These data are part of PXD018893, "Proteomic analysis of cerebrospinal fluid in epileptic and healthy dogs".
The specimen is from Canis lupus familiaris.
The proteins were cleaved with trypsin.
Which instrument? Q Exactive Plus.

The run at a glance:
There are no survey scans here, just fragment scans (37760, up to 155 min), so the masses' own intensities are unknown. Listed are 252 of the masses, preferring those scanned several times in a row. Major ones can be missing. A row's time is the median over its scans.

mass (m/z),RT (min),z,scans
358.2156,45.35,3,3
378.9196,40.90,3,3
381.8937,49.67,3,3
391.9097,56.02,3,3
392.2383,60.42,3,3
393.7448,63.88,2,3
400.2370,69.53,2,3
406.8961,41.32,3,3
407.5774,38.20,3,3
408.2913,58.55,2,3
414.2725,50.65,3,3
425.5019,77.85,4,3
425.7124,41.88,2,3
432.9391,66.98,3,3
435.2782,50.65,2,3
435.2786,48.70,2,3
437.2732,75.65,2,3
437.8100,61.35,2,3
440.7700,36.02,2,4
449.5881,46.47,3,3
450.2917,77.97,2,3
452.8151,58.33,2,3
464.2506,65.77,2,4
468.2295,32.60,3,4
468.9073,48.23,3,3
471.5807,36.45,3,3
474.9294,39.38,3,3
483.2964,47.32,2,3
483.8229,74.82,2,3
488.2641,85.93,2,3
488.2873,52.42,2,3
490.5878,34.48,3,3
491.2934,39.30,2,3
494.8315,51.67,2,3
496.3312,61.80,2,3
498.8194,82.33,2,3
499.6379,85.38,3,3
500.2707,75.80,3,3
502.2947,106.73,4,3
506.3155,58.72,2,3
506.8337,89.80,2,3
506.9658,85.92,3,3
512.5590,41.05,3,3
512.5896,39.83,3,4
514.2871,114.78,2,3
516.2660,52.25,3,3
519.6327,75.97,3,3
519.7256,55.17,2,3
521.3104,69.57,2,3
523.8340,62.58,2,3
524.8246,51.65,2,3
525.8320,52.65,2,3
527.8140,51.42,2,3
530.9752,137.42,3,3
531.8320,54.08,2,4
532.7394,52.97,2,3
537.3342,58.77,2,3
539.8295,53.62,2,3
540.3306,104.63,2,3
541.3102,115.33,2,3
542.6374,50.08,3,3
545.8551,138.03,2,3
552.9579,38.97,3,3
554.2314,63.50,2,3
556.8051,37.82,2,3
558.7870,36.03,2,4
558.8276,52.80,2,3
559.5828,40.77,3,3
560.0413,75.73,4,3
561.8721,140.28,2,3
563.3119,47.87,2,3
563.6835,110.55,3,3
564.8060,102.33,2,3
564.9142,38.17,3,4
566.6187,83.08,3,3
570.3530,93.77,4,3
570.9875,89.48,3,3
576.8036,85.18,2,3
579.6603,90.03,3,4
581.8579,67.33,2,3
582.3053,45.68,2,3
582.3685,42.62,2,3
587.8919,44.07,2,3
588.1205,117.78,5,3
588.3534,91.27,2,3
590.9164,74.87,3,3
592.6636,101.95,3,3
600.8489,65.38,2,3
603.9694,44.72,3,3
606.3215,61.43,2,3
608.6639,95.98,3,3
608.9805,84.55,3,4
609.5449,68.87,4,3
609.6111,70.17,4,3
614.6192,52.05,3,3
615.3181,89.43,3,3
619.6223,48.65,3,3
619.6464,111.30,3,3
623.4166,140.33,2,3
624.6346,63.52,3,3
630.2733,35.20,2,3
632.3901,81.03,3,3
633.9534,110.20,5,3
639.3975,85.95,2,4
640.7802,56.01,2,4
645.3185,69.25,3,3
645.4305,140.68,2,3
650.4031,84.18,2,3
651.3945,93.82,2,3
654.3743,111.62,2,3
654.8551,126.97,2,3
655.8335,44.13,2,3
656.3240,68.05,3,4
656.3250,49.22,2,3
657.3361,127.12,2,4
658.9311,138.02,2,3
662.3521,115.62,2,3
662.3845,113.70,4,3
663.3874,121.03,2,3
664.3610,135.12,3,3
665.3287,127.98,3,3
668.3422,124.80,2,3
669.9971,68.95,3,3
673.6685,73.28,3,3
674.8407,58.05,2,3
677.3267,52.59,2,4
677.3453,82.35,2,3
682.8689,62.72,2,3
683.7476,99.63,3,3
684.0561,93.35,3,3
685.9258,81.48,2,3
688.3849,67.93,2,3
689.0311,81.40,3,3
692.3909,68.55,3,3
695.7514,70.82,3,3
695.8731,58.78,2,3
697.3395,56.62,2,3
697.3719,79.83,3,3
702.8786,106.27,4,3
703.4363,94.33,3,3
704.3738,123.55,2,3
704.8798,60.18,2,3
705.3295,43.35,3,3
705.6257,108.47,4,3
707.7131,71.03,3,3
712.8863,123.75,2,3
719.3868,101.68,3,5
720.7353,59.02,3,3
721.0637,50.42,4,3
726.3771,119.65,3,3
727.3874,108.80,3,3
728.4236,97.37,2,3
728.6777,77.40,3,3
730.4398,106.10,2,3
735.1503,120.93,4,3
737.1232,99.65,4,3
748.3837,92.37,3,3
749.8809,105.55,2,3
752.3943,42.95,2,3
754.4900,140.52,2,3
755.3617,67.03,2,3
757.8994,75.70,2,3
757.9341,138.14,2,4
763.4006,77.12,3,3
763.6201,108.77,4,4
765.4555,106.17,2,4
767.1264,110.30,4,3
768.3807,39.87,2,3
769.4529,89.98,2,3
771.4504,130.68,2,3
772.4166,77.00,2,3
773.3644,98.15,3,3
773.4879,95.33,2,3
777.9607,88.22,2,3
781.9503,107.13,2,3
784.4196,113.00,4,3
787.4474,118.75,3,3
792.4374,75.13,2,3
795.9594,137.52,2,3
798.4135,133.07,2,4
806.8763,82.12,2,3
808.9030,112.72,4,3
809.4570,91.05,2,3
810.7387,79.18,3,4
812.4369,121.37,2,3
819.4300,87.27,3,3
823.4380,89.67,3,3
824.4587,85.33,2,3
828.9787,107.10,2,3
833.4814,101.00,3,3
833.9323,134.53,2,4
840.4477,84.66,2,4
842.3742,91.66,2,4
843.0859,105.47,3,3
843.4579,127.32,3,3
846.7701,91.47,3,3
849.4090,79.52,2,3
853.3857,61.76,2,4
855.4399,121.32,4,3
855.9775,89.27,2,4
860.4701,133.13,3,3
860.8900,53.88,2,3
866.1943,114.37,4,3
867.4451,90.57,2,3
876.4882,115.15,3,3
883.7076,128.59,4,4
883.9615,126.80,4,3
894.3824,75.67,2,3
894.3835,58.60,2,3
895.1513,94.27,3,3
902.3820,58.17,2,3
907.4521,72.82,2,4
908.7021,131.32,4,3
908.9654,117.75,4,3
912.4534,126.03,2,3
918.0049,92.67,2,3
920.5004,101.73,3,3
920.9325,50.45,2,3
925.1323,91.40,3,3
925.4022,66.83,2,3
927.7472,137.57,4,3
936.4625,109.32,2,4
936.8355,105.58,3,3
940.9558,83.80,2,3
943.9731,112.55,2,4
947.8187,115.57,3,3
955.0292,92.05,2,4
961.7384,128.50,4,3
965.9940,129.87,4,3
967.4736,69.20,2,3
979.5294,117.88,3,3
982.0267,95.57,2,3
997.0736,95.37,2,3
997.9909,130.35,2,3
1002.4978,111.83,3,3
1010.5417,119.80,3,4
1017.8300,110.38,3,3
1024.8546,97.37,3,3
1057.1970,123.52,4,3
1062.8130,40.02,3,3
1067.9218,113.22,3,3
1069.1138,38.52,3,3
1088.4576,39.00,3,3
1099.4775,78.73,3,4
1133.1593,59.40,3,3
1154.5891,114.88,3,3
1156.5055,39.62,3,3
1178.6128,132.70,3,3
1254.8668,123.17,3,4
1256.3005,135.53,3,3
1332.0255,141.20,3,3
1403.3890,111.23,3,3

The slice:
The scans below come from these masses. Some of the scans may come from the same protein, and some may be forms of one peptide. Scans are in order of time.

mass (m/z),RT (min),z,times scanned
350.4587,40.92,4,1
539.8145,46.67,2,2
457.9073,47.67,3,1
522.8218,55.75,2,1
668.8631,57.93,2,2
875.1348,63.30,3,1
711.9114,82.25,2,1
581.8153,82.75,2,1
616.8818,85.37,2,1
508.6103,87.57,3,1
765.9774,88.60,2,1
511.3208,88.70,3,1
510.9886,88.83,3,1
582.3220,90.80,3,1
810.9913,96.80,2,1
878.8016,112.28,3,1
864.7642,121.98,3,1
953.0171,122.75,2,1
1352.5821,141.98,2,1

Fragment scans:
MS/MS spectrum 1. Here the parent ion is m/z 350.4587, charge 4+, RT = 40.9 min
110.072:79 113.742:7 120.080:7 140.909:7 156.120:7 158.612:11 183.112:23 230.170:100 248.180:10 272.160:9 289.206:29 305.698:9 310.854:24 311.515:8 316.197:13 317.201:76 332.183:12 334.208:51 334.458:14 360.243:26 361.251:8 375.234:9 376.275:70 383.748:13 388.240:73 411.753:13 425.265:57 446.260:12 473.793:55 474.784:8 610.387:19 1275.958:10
Peptide: [TMT6plex]-SAPM[Oxidation]RPHK[TMT6plex] at M+1 (likely, 75%); or [TMT6plex]-SAP[Oxidation]MRPHK[TMT6plex] at M+1 (unlikely, 25%)
The doubt is over which residue is modified.
Marked peaks for the first candidate: [(376.275, "y1"), (610.387, "y3"), (305.698, "y3++"), (383.748, "y4++"), (317.201, "b1"), (388.240, "b2"), (375.234, "y4-NH3++"), (289.206, "a1"), (360.243, "a2"), (334.208, "precursor-CH4SO++++"), (110.072, "immonium H"), (230.170, "whole tag"), (334.458, "precursor-CH4SO++++ M+1")]

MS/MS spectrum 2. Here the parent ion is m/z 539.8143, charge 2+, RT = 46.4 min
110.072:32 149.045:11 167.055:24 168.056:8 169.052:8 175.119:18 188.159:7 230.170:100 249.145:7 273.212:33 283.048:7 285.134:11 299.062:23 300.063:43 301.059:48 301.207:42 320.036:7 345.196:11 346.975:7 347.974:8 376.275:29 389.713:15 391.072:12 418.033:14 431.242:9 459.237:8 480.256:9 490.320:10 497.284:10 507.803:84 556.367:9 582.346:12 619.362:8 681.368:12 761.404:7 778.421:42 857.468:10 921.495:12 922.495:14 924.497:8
Peptide: [TMT6plex]-APPSQPPR (possible, 60%); or something else (possible, 40%)
Marked peaks: [(175.119, "y1"), (497.284, "y4"), (249.145, "y4++"), (681.368, "y6"), (778.421, "y7"), (389.713, "y7++"), (301.207, "b1"), (582.346, "b4"), (480.256, "y4-NH3"), (273.212, "a1"), (230.170, "whole tag")]

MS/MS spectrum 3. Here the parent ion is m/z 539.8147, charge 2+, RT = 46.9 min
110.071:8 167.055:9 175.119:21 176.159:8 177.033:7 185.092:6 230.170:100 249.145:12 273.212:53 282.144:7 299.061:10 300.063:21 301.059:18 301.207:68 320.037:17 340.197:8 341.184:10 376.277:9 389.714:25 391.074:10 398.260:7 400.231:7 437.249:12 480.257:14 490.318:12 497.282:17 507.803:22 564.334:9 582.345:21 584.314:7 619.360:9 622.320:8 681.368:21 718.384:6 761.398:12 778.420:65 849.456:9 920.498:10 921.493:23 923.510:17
Peptide: [TMT6plex]-APPSQPPR (possible, 50%); or [TMT6plex]-APPSPPAGR (unlikely, 25%); or something else (unlikely, 25%)
Different peptides fit this precursor.
Marked peaks for the first candidate: [(175.119, "y1"), (497.282, "y4"), (249.145, "y4++"), (584.314, "y5"), (681.368, "y6"), (341.184, "y6++"), (778.420, "y7"), (389.714, "y7++"), (301.207, "b1"), (398.260, "b2"), (582.345, "b4"), (480.257, "y4-NH3"), (761.398, "y7-NH3"), (564.334, "b4-H2O"), (273.212, "a1"), (185.092, "int. PS"), (282.144, "int. PPS"), (230.170, "whole tag")]

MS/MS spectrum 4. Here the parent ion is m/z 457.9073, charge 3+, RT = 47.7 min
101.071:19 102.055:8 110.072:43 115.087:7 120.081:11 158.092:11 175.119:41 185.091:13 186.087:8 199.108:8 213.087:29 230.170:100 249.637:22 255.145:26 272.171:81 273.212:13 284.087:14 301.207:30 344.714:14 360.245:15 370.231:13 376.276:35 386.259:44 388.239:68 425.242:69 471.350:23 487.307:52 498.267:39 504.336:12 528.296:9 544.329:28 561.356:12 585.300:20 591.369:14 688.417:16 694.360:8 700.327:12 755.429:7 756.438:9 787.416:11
Peptide: [TMT6plex]-ASVGQDSPEPR (confident, 99%)
Marked peaks: [(175.119, "y1"), (272.171, "y2"), (498.267, "y4"), (249.637, "y4++"), (585.300, "y5"), (700.327, "y6"), (301.207, "b1"), (388.239, "b2"), (487.307, "b3"), (544.329, "b4"), (787.416, "b6"), (158.092, "y1-NH3"), (255.145, "y2-NH3"), (370.231, "b2-H2O"), (273.212, "a1"), (360.245, "a2"), (185.091, "int. SP"), (186.087, "int. GQ"), (101.071, "immonium Q"), (102.055, "immonium E"), (230.170, "whole tag")]

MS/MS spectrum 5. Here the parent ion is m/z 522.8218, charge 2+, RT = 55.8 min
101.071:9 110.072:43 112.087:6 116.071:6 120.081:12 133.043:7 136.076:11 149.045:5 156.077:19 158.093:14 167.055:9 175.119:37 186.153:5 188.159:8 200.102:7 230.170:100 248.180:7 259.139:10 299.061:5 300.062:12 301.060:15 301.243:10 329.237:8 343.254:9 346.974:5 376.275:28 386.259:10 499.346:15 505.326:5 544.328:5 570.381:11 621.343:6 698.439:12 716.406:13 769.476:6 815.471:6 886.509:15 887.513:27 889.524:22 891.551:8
Peptide: [TMT6plex]-VGLAQATR (confident, 99%)
Marked peaks: [(175.119, "y1"), (716.406, "y7"), (329.237, "b1"), (386.259, "b2"), (499.346, "b3"), (570.381, "b4"), (698.439, "b5"), (769.476, "b6"), (158.093, "y1-NH3"), (259.139, "y2-NH3"), (301.243, "a1"), (101.071, "immonium Q"), (112.087, "immonium R-NH3"), (230.170, "whole tag")]

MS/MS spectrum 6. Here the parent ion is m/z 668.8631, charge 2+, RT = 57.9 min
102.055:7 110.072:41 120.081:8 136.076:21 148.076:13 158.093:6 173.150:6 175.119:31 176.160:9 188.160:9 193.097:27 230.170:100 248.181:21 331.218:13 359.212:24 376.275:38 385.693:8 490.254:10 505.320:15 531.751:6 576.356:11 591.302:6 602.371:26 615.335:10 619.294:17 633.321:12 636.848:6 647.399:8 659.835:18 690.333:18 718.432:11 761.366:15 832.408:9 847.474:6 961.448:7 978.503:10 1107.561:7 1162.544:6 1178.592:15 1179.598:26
Peptide: [TMT6plex]-EMEAAAEK[TMT6plex] (confident, 99%)
Marked peaks: [(376.275, "y1"), (505.320, "y2"), (576.356, "y3"), (647.399, "y4"), (718.432, "y5"), (847.474, "y6"), (978.503, "y7"), (359.212, "b1"), (490.254, "b2"), (619.294, "b3"), (690.333, "b4"), (761.366, "b5"), (832.408, "b6"), (961.448, "b7"), (331.218, "a1"), (591.302, "a3"), (102.055, "immonium E"), (230.170, "whole tag")]

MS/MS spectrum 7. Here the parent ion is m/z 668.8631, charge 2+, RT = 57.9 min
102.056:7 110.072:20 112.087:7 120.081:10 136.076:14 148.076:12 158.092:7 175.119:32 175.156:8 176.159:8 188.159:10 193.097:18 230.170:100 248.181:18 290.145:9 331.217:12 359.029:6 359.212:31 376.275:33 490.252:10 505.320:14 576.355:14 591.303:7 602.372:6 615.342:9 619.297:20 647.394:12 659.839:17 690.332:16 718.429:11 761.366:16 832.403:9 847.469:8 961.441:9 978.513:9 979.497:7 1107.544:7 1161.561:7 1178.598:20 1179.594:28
The same precursor as scan 6 and at about the same time. The peaks in common include scan 6's b7, y1, y2, y3, y4, y5, y6 and y7.
Peptide: [TMT6plex]-EMEAAAEK[TMT6plex] (confident, 99%)
Marked peaks: [(376.275, "y1"), (505.320, "y2"), (576.355, "y3"), (647.394, "y4"), (718.429, "y5"), (847.469, "y6"), (978.513, "y7"), (359.212, "b1"), (490.252, "b2"), (619.297, "b3"), (690.332, "b4"), (761.366, "b5"), (832.403, "b6"), (961.441, "b7"), (331.217, "a1"), (591.303, "a3"), (102.056, "immonium E"), (230.170, "whole tag")]

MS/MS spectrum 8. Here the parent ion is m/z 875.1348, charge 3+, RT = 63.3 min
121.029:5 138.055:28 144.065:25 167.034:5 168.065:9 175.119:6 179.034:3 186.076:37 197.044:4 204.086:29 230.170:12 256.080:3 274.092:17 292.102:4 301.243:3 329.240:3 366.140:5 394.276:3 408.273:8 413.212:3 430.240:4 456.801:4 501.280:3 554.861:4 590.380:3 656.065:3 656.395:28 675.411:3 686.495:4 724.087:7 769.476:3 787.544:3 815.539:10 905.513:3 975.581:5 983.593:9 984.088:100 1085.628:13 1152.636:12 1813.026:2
Peptide: [TMT6plex]-VK[TMT6plex]EPPVASTVAPASR with O-linked sugar of composition HexNAc1Hex1NeuAc1 (+656.228 Da); the site is not settled (probable, 90%)
Marked peaks: [(175.119, "y1"), (430.240, "y4"), (501.280, "y5"), (1152.636, "y12"), (329.240, "b1"), (686.495, "b2"), (815.539, "b3"), (408.273, "b3++"), (456.801, "b4++"), (554.861, "b6++"), (590.380, "b7++"), (769.476, "b11++"), (413.212, "y4-NH3"), (675.411, "b9-H2O++"), (301.243, "a1"), (787.544, "a3"), (138.055, "ox HexNAc fragment"), (144.065, "ox HexNAc fragment"), (168.065, "ox HexNAc-2H2O"), (186.076, "ox HexNAc-H2O"), (204.086, "ox HexNAc"), (274.092, "ox NeuAc-H2O"), (292.102, "ox NeuAc"), (366.140, "ox HexHexNAc"), (656.395, "Y0+++"), (724.087, "Y1+++"), (984.088, "Y0++"), (1085.628, "Y1++"), (230.170, "whole tag")]

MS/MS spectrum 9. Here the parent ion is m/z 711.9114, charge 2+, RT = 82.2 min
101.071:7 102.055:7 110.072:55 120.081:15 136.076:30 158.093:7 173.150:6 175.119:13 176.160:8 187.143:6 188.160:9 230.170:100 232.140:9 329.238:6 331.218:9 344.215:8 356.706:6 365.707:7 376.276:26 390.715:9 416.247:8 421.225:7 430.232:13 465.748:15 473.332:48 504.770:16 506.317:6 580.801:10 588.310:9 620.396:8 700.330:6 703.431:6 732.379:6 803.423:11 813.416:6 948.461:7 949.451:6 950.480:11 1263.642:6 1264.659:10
Peptide: [TMT6plex]-WSQTAFPK[TMT6plex] (confident, 99%)
Marked peaks: [(376.276, "y1"), (473.332, "y2"), (620.396, "y3"), (416.247, "b1"), (732.379, "b4"), (803.423, "b5"), (950.480, "b6"), (101.071, "immonium Q"), (120.081, "immonium F"), (230.170, "whole tag")]

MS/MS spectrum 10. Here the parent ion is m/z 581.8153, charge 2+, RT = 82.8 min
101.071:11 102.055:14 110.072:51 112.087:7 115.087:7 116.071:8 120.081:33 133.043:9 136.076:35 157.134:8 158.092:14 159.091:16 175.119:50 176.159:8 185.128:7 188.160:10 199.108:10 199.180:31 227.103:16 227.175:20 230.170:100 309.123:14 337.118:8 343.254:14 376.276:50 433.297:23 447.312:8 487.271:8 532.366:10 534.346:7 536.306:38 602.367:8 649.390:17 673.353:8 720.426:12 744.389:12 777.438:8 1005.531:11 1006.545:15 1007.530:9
Peptide: [TMT6plex]-GEAWALMR (probable, 90%)
Marked peaks: [(175.119, "y1"), (487.271, "b3"), (673.353, "b4"), (744.389, "b5"), (158.092, "y1-NH3"), (102.055, "immonium E"), (112.087, "immonium R-NH3"), (159.091, "immonium W"), (230.170, "whole tag")]

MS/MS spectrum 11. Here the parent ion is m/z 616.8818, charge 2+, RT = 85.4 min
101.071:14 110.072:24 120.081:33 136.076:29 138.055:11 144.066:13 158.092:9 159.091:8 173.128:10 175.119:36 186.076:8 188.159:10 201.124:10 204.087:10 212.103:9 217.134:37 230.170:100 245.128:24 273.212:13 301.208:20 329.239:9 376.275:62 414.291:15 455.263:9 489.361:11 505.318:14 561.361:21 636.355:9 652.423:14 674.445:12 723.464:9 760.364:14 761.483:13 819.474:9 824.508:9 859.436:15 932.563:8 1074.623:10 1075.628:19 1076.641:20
Peptide: [TMT6plex]-ALFISPTVR (confident, 99%)
Marked peaks: [(175.119, "y1"), (819.474, "y7"), (932.563, "y8"), (301.208, "b1"), (414.291, "b2"), (561.361, "b3"), (674.445, "b4"), (761.483, "b5"), (158.092, "y1-NH3"), (455.263, "y4-NH3"), (273.212, "a1"), (120.081, "immonium F"), (230.170, "whole tag")]

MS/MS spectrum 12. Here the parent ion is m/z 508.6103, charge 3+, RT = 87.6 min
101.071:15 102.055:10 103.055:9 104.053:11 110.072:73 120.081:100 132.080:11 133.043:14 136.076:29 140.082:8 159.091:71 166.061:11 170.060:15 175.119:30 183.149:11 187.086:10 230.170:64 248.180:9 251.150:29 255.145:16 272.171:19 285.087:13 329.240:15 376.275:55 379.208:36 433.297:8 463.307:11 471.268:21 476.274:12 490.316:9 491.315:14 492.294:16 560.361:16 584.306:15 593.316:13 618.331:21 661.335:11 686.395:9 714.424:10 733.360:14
Peptide: IHQLLWDFAQPR (confident, 99%)
Marked peaks: [(175.119, "y1"), (272.171, "y2"), (471.268, "y4"), (618.331, "y5"), (733.360, "y6"), (251.150, "b2"), (379.208, "b3"), (492.294, "b4"), (255.145, "y2-NH3"), (101.071, "immonium Q"), (110.072, "immonium H"), (120.081, "immonium F"), (159.091, "immonium W")]

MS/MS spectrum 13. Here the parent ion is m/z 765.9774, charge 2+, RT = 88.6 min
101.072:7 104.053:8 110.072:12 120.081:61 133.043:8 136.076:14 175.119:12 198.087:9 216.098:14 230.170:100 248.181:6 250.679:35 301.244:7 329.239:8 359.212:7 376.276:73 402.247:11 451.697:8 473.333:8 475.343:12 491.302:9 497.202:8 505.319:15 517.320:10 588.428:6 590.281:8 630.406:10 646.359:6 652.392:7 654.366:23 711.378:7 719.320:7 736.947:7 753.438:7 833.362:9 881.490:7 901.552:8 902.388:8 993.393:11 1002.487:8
Peptide: [TMT6plex]-VSTLPDVTLK[TMT6plex] (probable, 90%)
Marked peaks: [(376.276, "y1"), (901.552, "y6"), (329.239, "b1"), (517.320, "b3"), (630.406, "b4"), (301.244, "a1"), (230.170, "whole tag")]

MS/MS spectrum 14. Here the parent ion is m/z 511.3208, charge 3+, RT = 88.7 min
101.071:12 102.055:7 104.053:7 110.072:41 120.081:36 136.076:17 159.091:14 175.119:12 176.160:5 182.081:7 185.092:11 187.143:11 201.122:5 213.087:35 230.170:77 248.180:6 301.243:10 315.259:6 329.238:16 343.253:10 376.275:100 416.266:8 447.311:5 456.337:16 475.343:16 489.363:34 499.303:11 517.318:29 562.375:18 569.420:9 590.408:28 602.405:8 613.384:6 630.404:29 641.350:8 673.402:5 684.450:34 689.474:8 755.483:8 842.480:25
Peptide: [TMT6plex]-VSTLPDVTLK[TMT6plex] at M+1 (confident, 99%)
Marked peaks: [(376.275, "y1"), (489.363, "y2"), (590.408, "y3"), (689.474, "y4"), (329.238, "b1"), (416.266, "b2"), (517.318, "b3"), (630.404, "b4"), (842.480, "b6"), (499.303, "b3-H2O"), (301.243, "a1"), (602.405, "a4"), (230.170, "whole tag")]

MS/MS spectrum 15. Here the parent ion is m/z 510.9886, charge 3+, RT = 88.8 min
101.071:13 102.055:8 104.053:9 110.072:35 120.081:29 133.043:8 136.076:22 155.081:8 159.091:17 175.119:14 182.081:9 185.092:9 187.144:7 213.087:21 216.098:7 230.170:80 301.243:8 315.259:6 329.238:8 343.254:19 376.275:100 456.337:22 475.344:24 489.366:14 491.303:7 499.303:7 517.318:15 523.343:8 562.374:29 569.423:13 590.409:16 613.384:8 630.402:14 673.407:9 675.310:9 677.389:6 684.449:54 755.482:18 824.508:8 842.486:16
Same neutral mass as scan 13, in a different charge state and at about the same time. The peaks in common include that scan's b1, b3, b4 and y1.
Peptide: [TMT6plex]-VSTLPDVTLK[TMT6plex] (confident, 99%)
Marked peaks: [(376.275, "y1"), (590.409, "y3"), (329.238, "b1"), (517.318, "b3"), (630.402, "b4"), (842.486, "b6"), (499.303, "b3-H2O"), (301.243, "a1"), (230.170, "whole tag")]

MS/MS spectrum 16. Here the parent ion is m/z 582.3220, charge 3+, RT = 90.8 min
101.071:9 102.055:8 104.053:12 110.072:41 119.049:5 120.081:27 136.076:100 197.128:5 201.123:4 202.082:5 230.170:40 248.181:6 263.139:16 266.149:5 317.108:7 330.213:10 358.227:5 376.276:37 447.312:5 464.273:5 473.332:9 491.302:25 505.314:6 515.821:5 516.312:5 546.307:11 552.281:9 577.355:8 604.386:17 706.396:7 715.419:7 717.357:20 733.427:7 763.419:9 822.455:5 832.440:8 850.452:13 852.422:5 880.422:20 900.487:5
Peptide: [TMT6plex]-FSIEGSYQLDK[TMT6plex] (confident, 99%)
Marked peaks: [(376.276, "y1"), (491.302, "y2"), (604.386, "y3"), (464.273, "b2"), (577.355, "b3"), (706.396, "b4"), (763.419, "b5"), (850.452, "b6"), (715.419, "y4-NH3"), (832.440, "b6-H2O"), (822.455, "a6"), (201.123, "int. SI"), (101.071, "immonium Q"), (102.055, "immonium E"), (120.081, "immonium F"), (136.076, "immonium Y"), (230.170, "whole tag")]

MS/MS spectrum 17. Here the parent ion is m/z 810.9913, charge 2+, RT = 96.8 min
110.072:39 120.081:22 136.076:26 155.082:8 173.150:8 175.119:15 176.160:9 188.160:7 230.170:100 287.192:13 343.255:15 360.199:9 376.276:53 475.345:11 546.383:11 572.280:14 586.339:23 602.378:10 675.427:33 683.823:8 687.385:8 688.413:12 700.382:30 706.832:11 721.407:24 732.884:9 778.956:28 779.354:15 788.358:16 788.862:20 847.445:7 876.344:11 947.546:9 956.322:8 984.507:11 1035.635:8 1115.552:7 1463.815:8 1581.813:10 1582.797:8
Peptide: [TMT6plex]-LQDTFLQAVK[TMT6plex] (confident, 99%)
Marked peaks: [(376.276, "y1"), (475.345, "y2"), (546.383, "y3"), (1035.635, "y7"), (343.255, "b1"), (586.339, "b3"), (687.385, "b4"), (947.546, "b6"), (120.081, "immonium F"), (230.170, "whole tag")]

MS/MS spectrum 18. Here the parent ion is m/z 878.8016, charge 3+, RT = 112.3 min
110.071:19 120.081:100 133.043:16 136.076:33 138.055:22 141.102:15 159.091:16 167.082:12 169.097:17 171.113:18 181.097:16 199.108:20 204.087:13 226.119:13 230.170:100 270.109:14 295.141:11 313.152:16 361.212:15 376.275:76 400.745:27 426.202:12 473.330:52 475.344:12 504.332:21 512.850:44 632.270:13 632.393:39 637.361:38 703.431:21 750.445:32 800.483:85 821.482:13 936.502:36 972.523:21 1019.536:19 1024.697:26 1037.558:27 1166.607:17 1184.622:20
Peptide: [TMT6plex]-MLYLADTFP[Oxidation]TNFGDPAGAQK[TMT6plex] at M+3 (possible, 60%); or something else (possible, 40%)
Marked peaks: [(376.275, "y1"), (504.332, "y2"), (632.393, "y4"), (703.431, "y5"), (800.483, "y6"), (400.745, "y6++"), (972.523, "y8"), (361.212, "b1"), (637.361, "b3"), (750.445, "b4"), (821.482, "b5"), (936.502, "b6"), (1037.558, "b7"), (1184.622, "b8"), (1019.536, "b7-H2O"), (1166.607, "b8-H2O"), (141.102, "int. PA-CO"), (169.097, "int. PA"), (226.119, "int. PAG"), (270.109, "int. GDP"), (120.081, "immonium F"), (136.076, "immonium Y"), (230.170, "whole tag")]

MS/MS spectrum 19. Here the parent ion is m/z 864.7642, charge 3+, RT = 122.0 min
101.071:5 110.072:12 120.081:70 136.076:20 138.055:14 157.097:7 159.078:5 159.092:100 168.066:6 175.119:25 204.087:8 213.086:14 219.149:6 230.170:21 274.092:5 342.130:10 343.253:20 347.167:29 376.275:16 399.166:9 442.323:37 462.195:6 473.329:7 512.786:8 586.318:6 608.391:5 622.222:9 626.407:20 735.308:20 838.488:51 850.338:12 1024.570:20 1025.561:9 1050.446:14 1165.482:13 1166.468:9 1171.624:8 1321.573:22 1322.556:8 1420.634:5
Peptide: [TMT6plex]-IVPSPDWFVGVDSLDLC[Carbamidomethyl]DGDR at M+1 (confident, 99%)
Marked peaks: [(175.119, "y1"), (347.167, "y3"), (462.195, "y4"), (622.222, "y5"), (735.308, "y6"), (850.338, "y7"), (1050.446, "y9"), (1165.482, "y10"), (1321.573, "y12"), (1420.634, "y13"), (343.253, "b1"), (442.323, "b2"), (626.407, "b4"), (838.488, "b6"), (1024.570, "b7"), (1171.624, "b8"), (608.391, "b4-H2O"), (157.097, "int. VG"), (213.086, "int. PD"), (399.166, "int. PDW"), (120.081, "immonium F"), (159.092, "immonium W"), (230.170, "whole tag")]

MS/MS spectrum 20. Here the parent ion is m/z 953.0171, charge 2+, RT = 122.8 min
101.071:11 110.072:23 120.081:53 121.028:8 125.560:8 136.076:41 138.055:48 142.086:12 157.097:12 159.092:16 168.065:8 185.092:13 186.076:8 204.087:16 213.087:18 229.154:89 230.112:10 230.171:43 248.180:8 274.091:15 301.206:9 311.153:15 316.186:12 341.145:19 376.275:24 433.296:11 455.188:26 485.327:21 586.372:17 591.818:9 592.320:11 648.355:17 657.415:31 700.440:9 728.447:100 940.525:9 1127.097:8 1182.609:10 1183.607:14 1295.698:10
Peptide: [TMT6plex]-ALATAAPDQNIFFSPL (confident, 99%)
Marked peaks: [(229.154, "y2"), (316.186, "y3"), (301.206, "b1"), (485.327, "b3"), (586.372, "b4"), (657.415, "b5"), (728.447, "b6"), (940.525, "b8"), (1182.609, "b10"), (1295.698, "b11"), (592.320, "y5-H2O"), (157.097, "int. SP-CO"), (185.092, "int. SP"), (213.087, "int. PD"), (341.145, "int. PDQ"), (455.188, "int. PDQN"), (101.071, "immonium Q"), (120.081, "immonium F"), (230.171, "whole tag"), (1183.607, "b10 M+1")]

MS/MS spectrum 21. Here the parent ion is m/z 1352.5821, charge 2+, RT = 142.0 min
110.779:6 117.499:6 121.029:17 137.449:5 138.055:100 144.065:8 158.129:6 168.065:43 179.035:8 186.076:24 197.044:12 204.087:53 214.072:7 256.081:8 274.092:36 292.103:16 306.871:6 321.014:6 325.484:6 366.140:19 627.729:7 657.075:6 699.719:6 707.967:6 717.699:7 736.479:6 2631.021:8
Peptide: no reliable match

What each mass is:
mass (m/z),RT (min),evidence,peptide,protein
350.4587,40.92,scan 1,[TMT6plex]-SAPM[Oxidation]RPHK[TMT6plex] at M+1 (site uncertain),Serpin family A member 5 (A0A8C0N618)
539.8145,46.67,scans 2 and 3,[TMT6plex]-APPSQPPR (uncertain),-
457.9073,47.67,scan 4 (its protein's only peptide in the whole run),[TMT6plex]-ASVGQDSPEPR,PSI domain-containing protein (A0A8C0QNM6) (rests on one peptide)
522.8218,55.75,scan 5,[TMT6plex]-VGLAQATR,CTSD
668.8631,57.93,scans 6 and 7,[TMT6plex]-EMEAAAEK[TMT6plex],SPON2
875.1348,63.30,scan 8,"[TMT6plex]-VK[TMT6plex]EPPVASTVAPASR, carrying O-linked sugar of composition HexNAc1Hex1NeuAc1 (+656.228 Da) at an undetermined site",Serpin family A member 5 (A0A8C0N618)
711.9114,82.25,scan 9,[TMT6plex]-WSQTAFPK[TMT6plex],SPON2
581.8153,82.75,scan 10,[TMT6plex]-GEAWALMR,SPON2
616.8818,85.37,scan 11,[TMT6plex]-ALFISPTVR,Serpin family A member 5 (A0A8C0N618)
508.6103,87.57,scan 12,IHQLLWDFAQPR,Serpin family A member 5 (A0A8C0N618)
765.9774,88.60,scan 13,[TMT6plex]-VSTLPDVTLK[TMT6plex],CTSD
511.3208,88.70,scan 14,[TMT6plex]-VSTLPDVTLK[TMT6plex] at M+1,CTSD
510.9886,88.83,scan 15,[TMT6plex]-VSTLPDVTLK[TMT6plex],CTSD
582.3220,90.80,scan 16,[TMT6plex]-FSIEGSYQLDK[TMT6plex],Serpin family A member 5 (A0A8C0N618)
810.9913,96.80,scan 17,[TMT6plex]-LQDTFLQAVK[TMT6plex],Serpin family A member 5 (A0A8C0N618)
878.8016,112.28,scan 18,[TMT6plex]-MLYLADTFP[Oxidation]TNFGDPAGAQK[TMT6plex] at M+3 (uncertain),"Serpin family A member 5 (A0A8C0N618), if the peptide is right"
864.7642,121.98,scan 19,[TMT6plex]-IVPSPDWFVGVDSLDLC[Carbamidomethyl]DGDR at M+1,SPON2
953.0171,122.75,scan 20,[TMT6plex]-ALATAAPDQNIFFSPL,Serpin family A member 5 (A0A8C0N618)
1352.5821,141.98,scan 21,unknown,-

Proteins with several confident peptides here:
- Scans 1, 8, 11, 12, 16, 17 and 20: 7 peptides of Serpin family A member 5 (A0A8C0N618). These scans cover residues 133-147, 156-171, 212-223, 233-251, 407-417 and 475-482 of its 509 residues. Scan 18 may belong here too.
- Scans 5, 13, 14 and 15: 2 peptides of Cathepsin D (CTSD, Q4LAL9). These scans cover residues 330-339 and 402-409 of its 410 residues.
- Scans 6, 7, 9, 10 and 19: 4 peptides of Spondin-2 (SPON2, A0A8C0Q5G8). These scans cover residues 64-71, 114-129 and 168-188 of its 344 residues.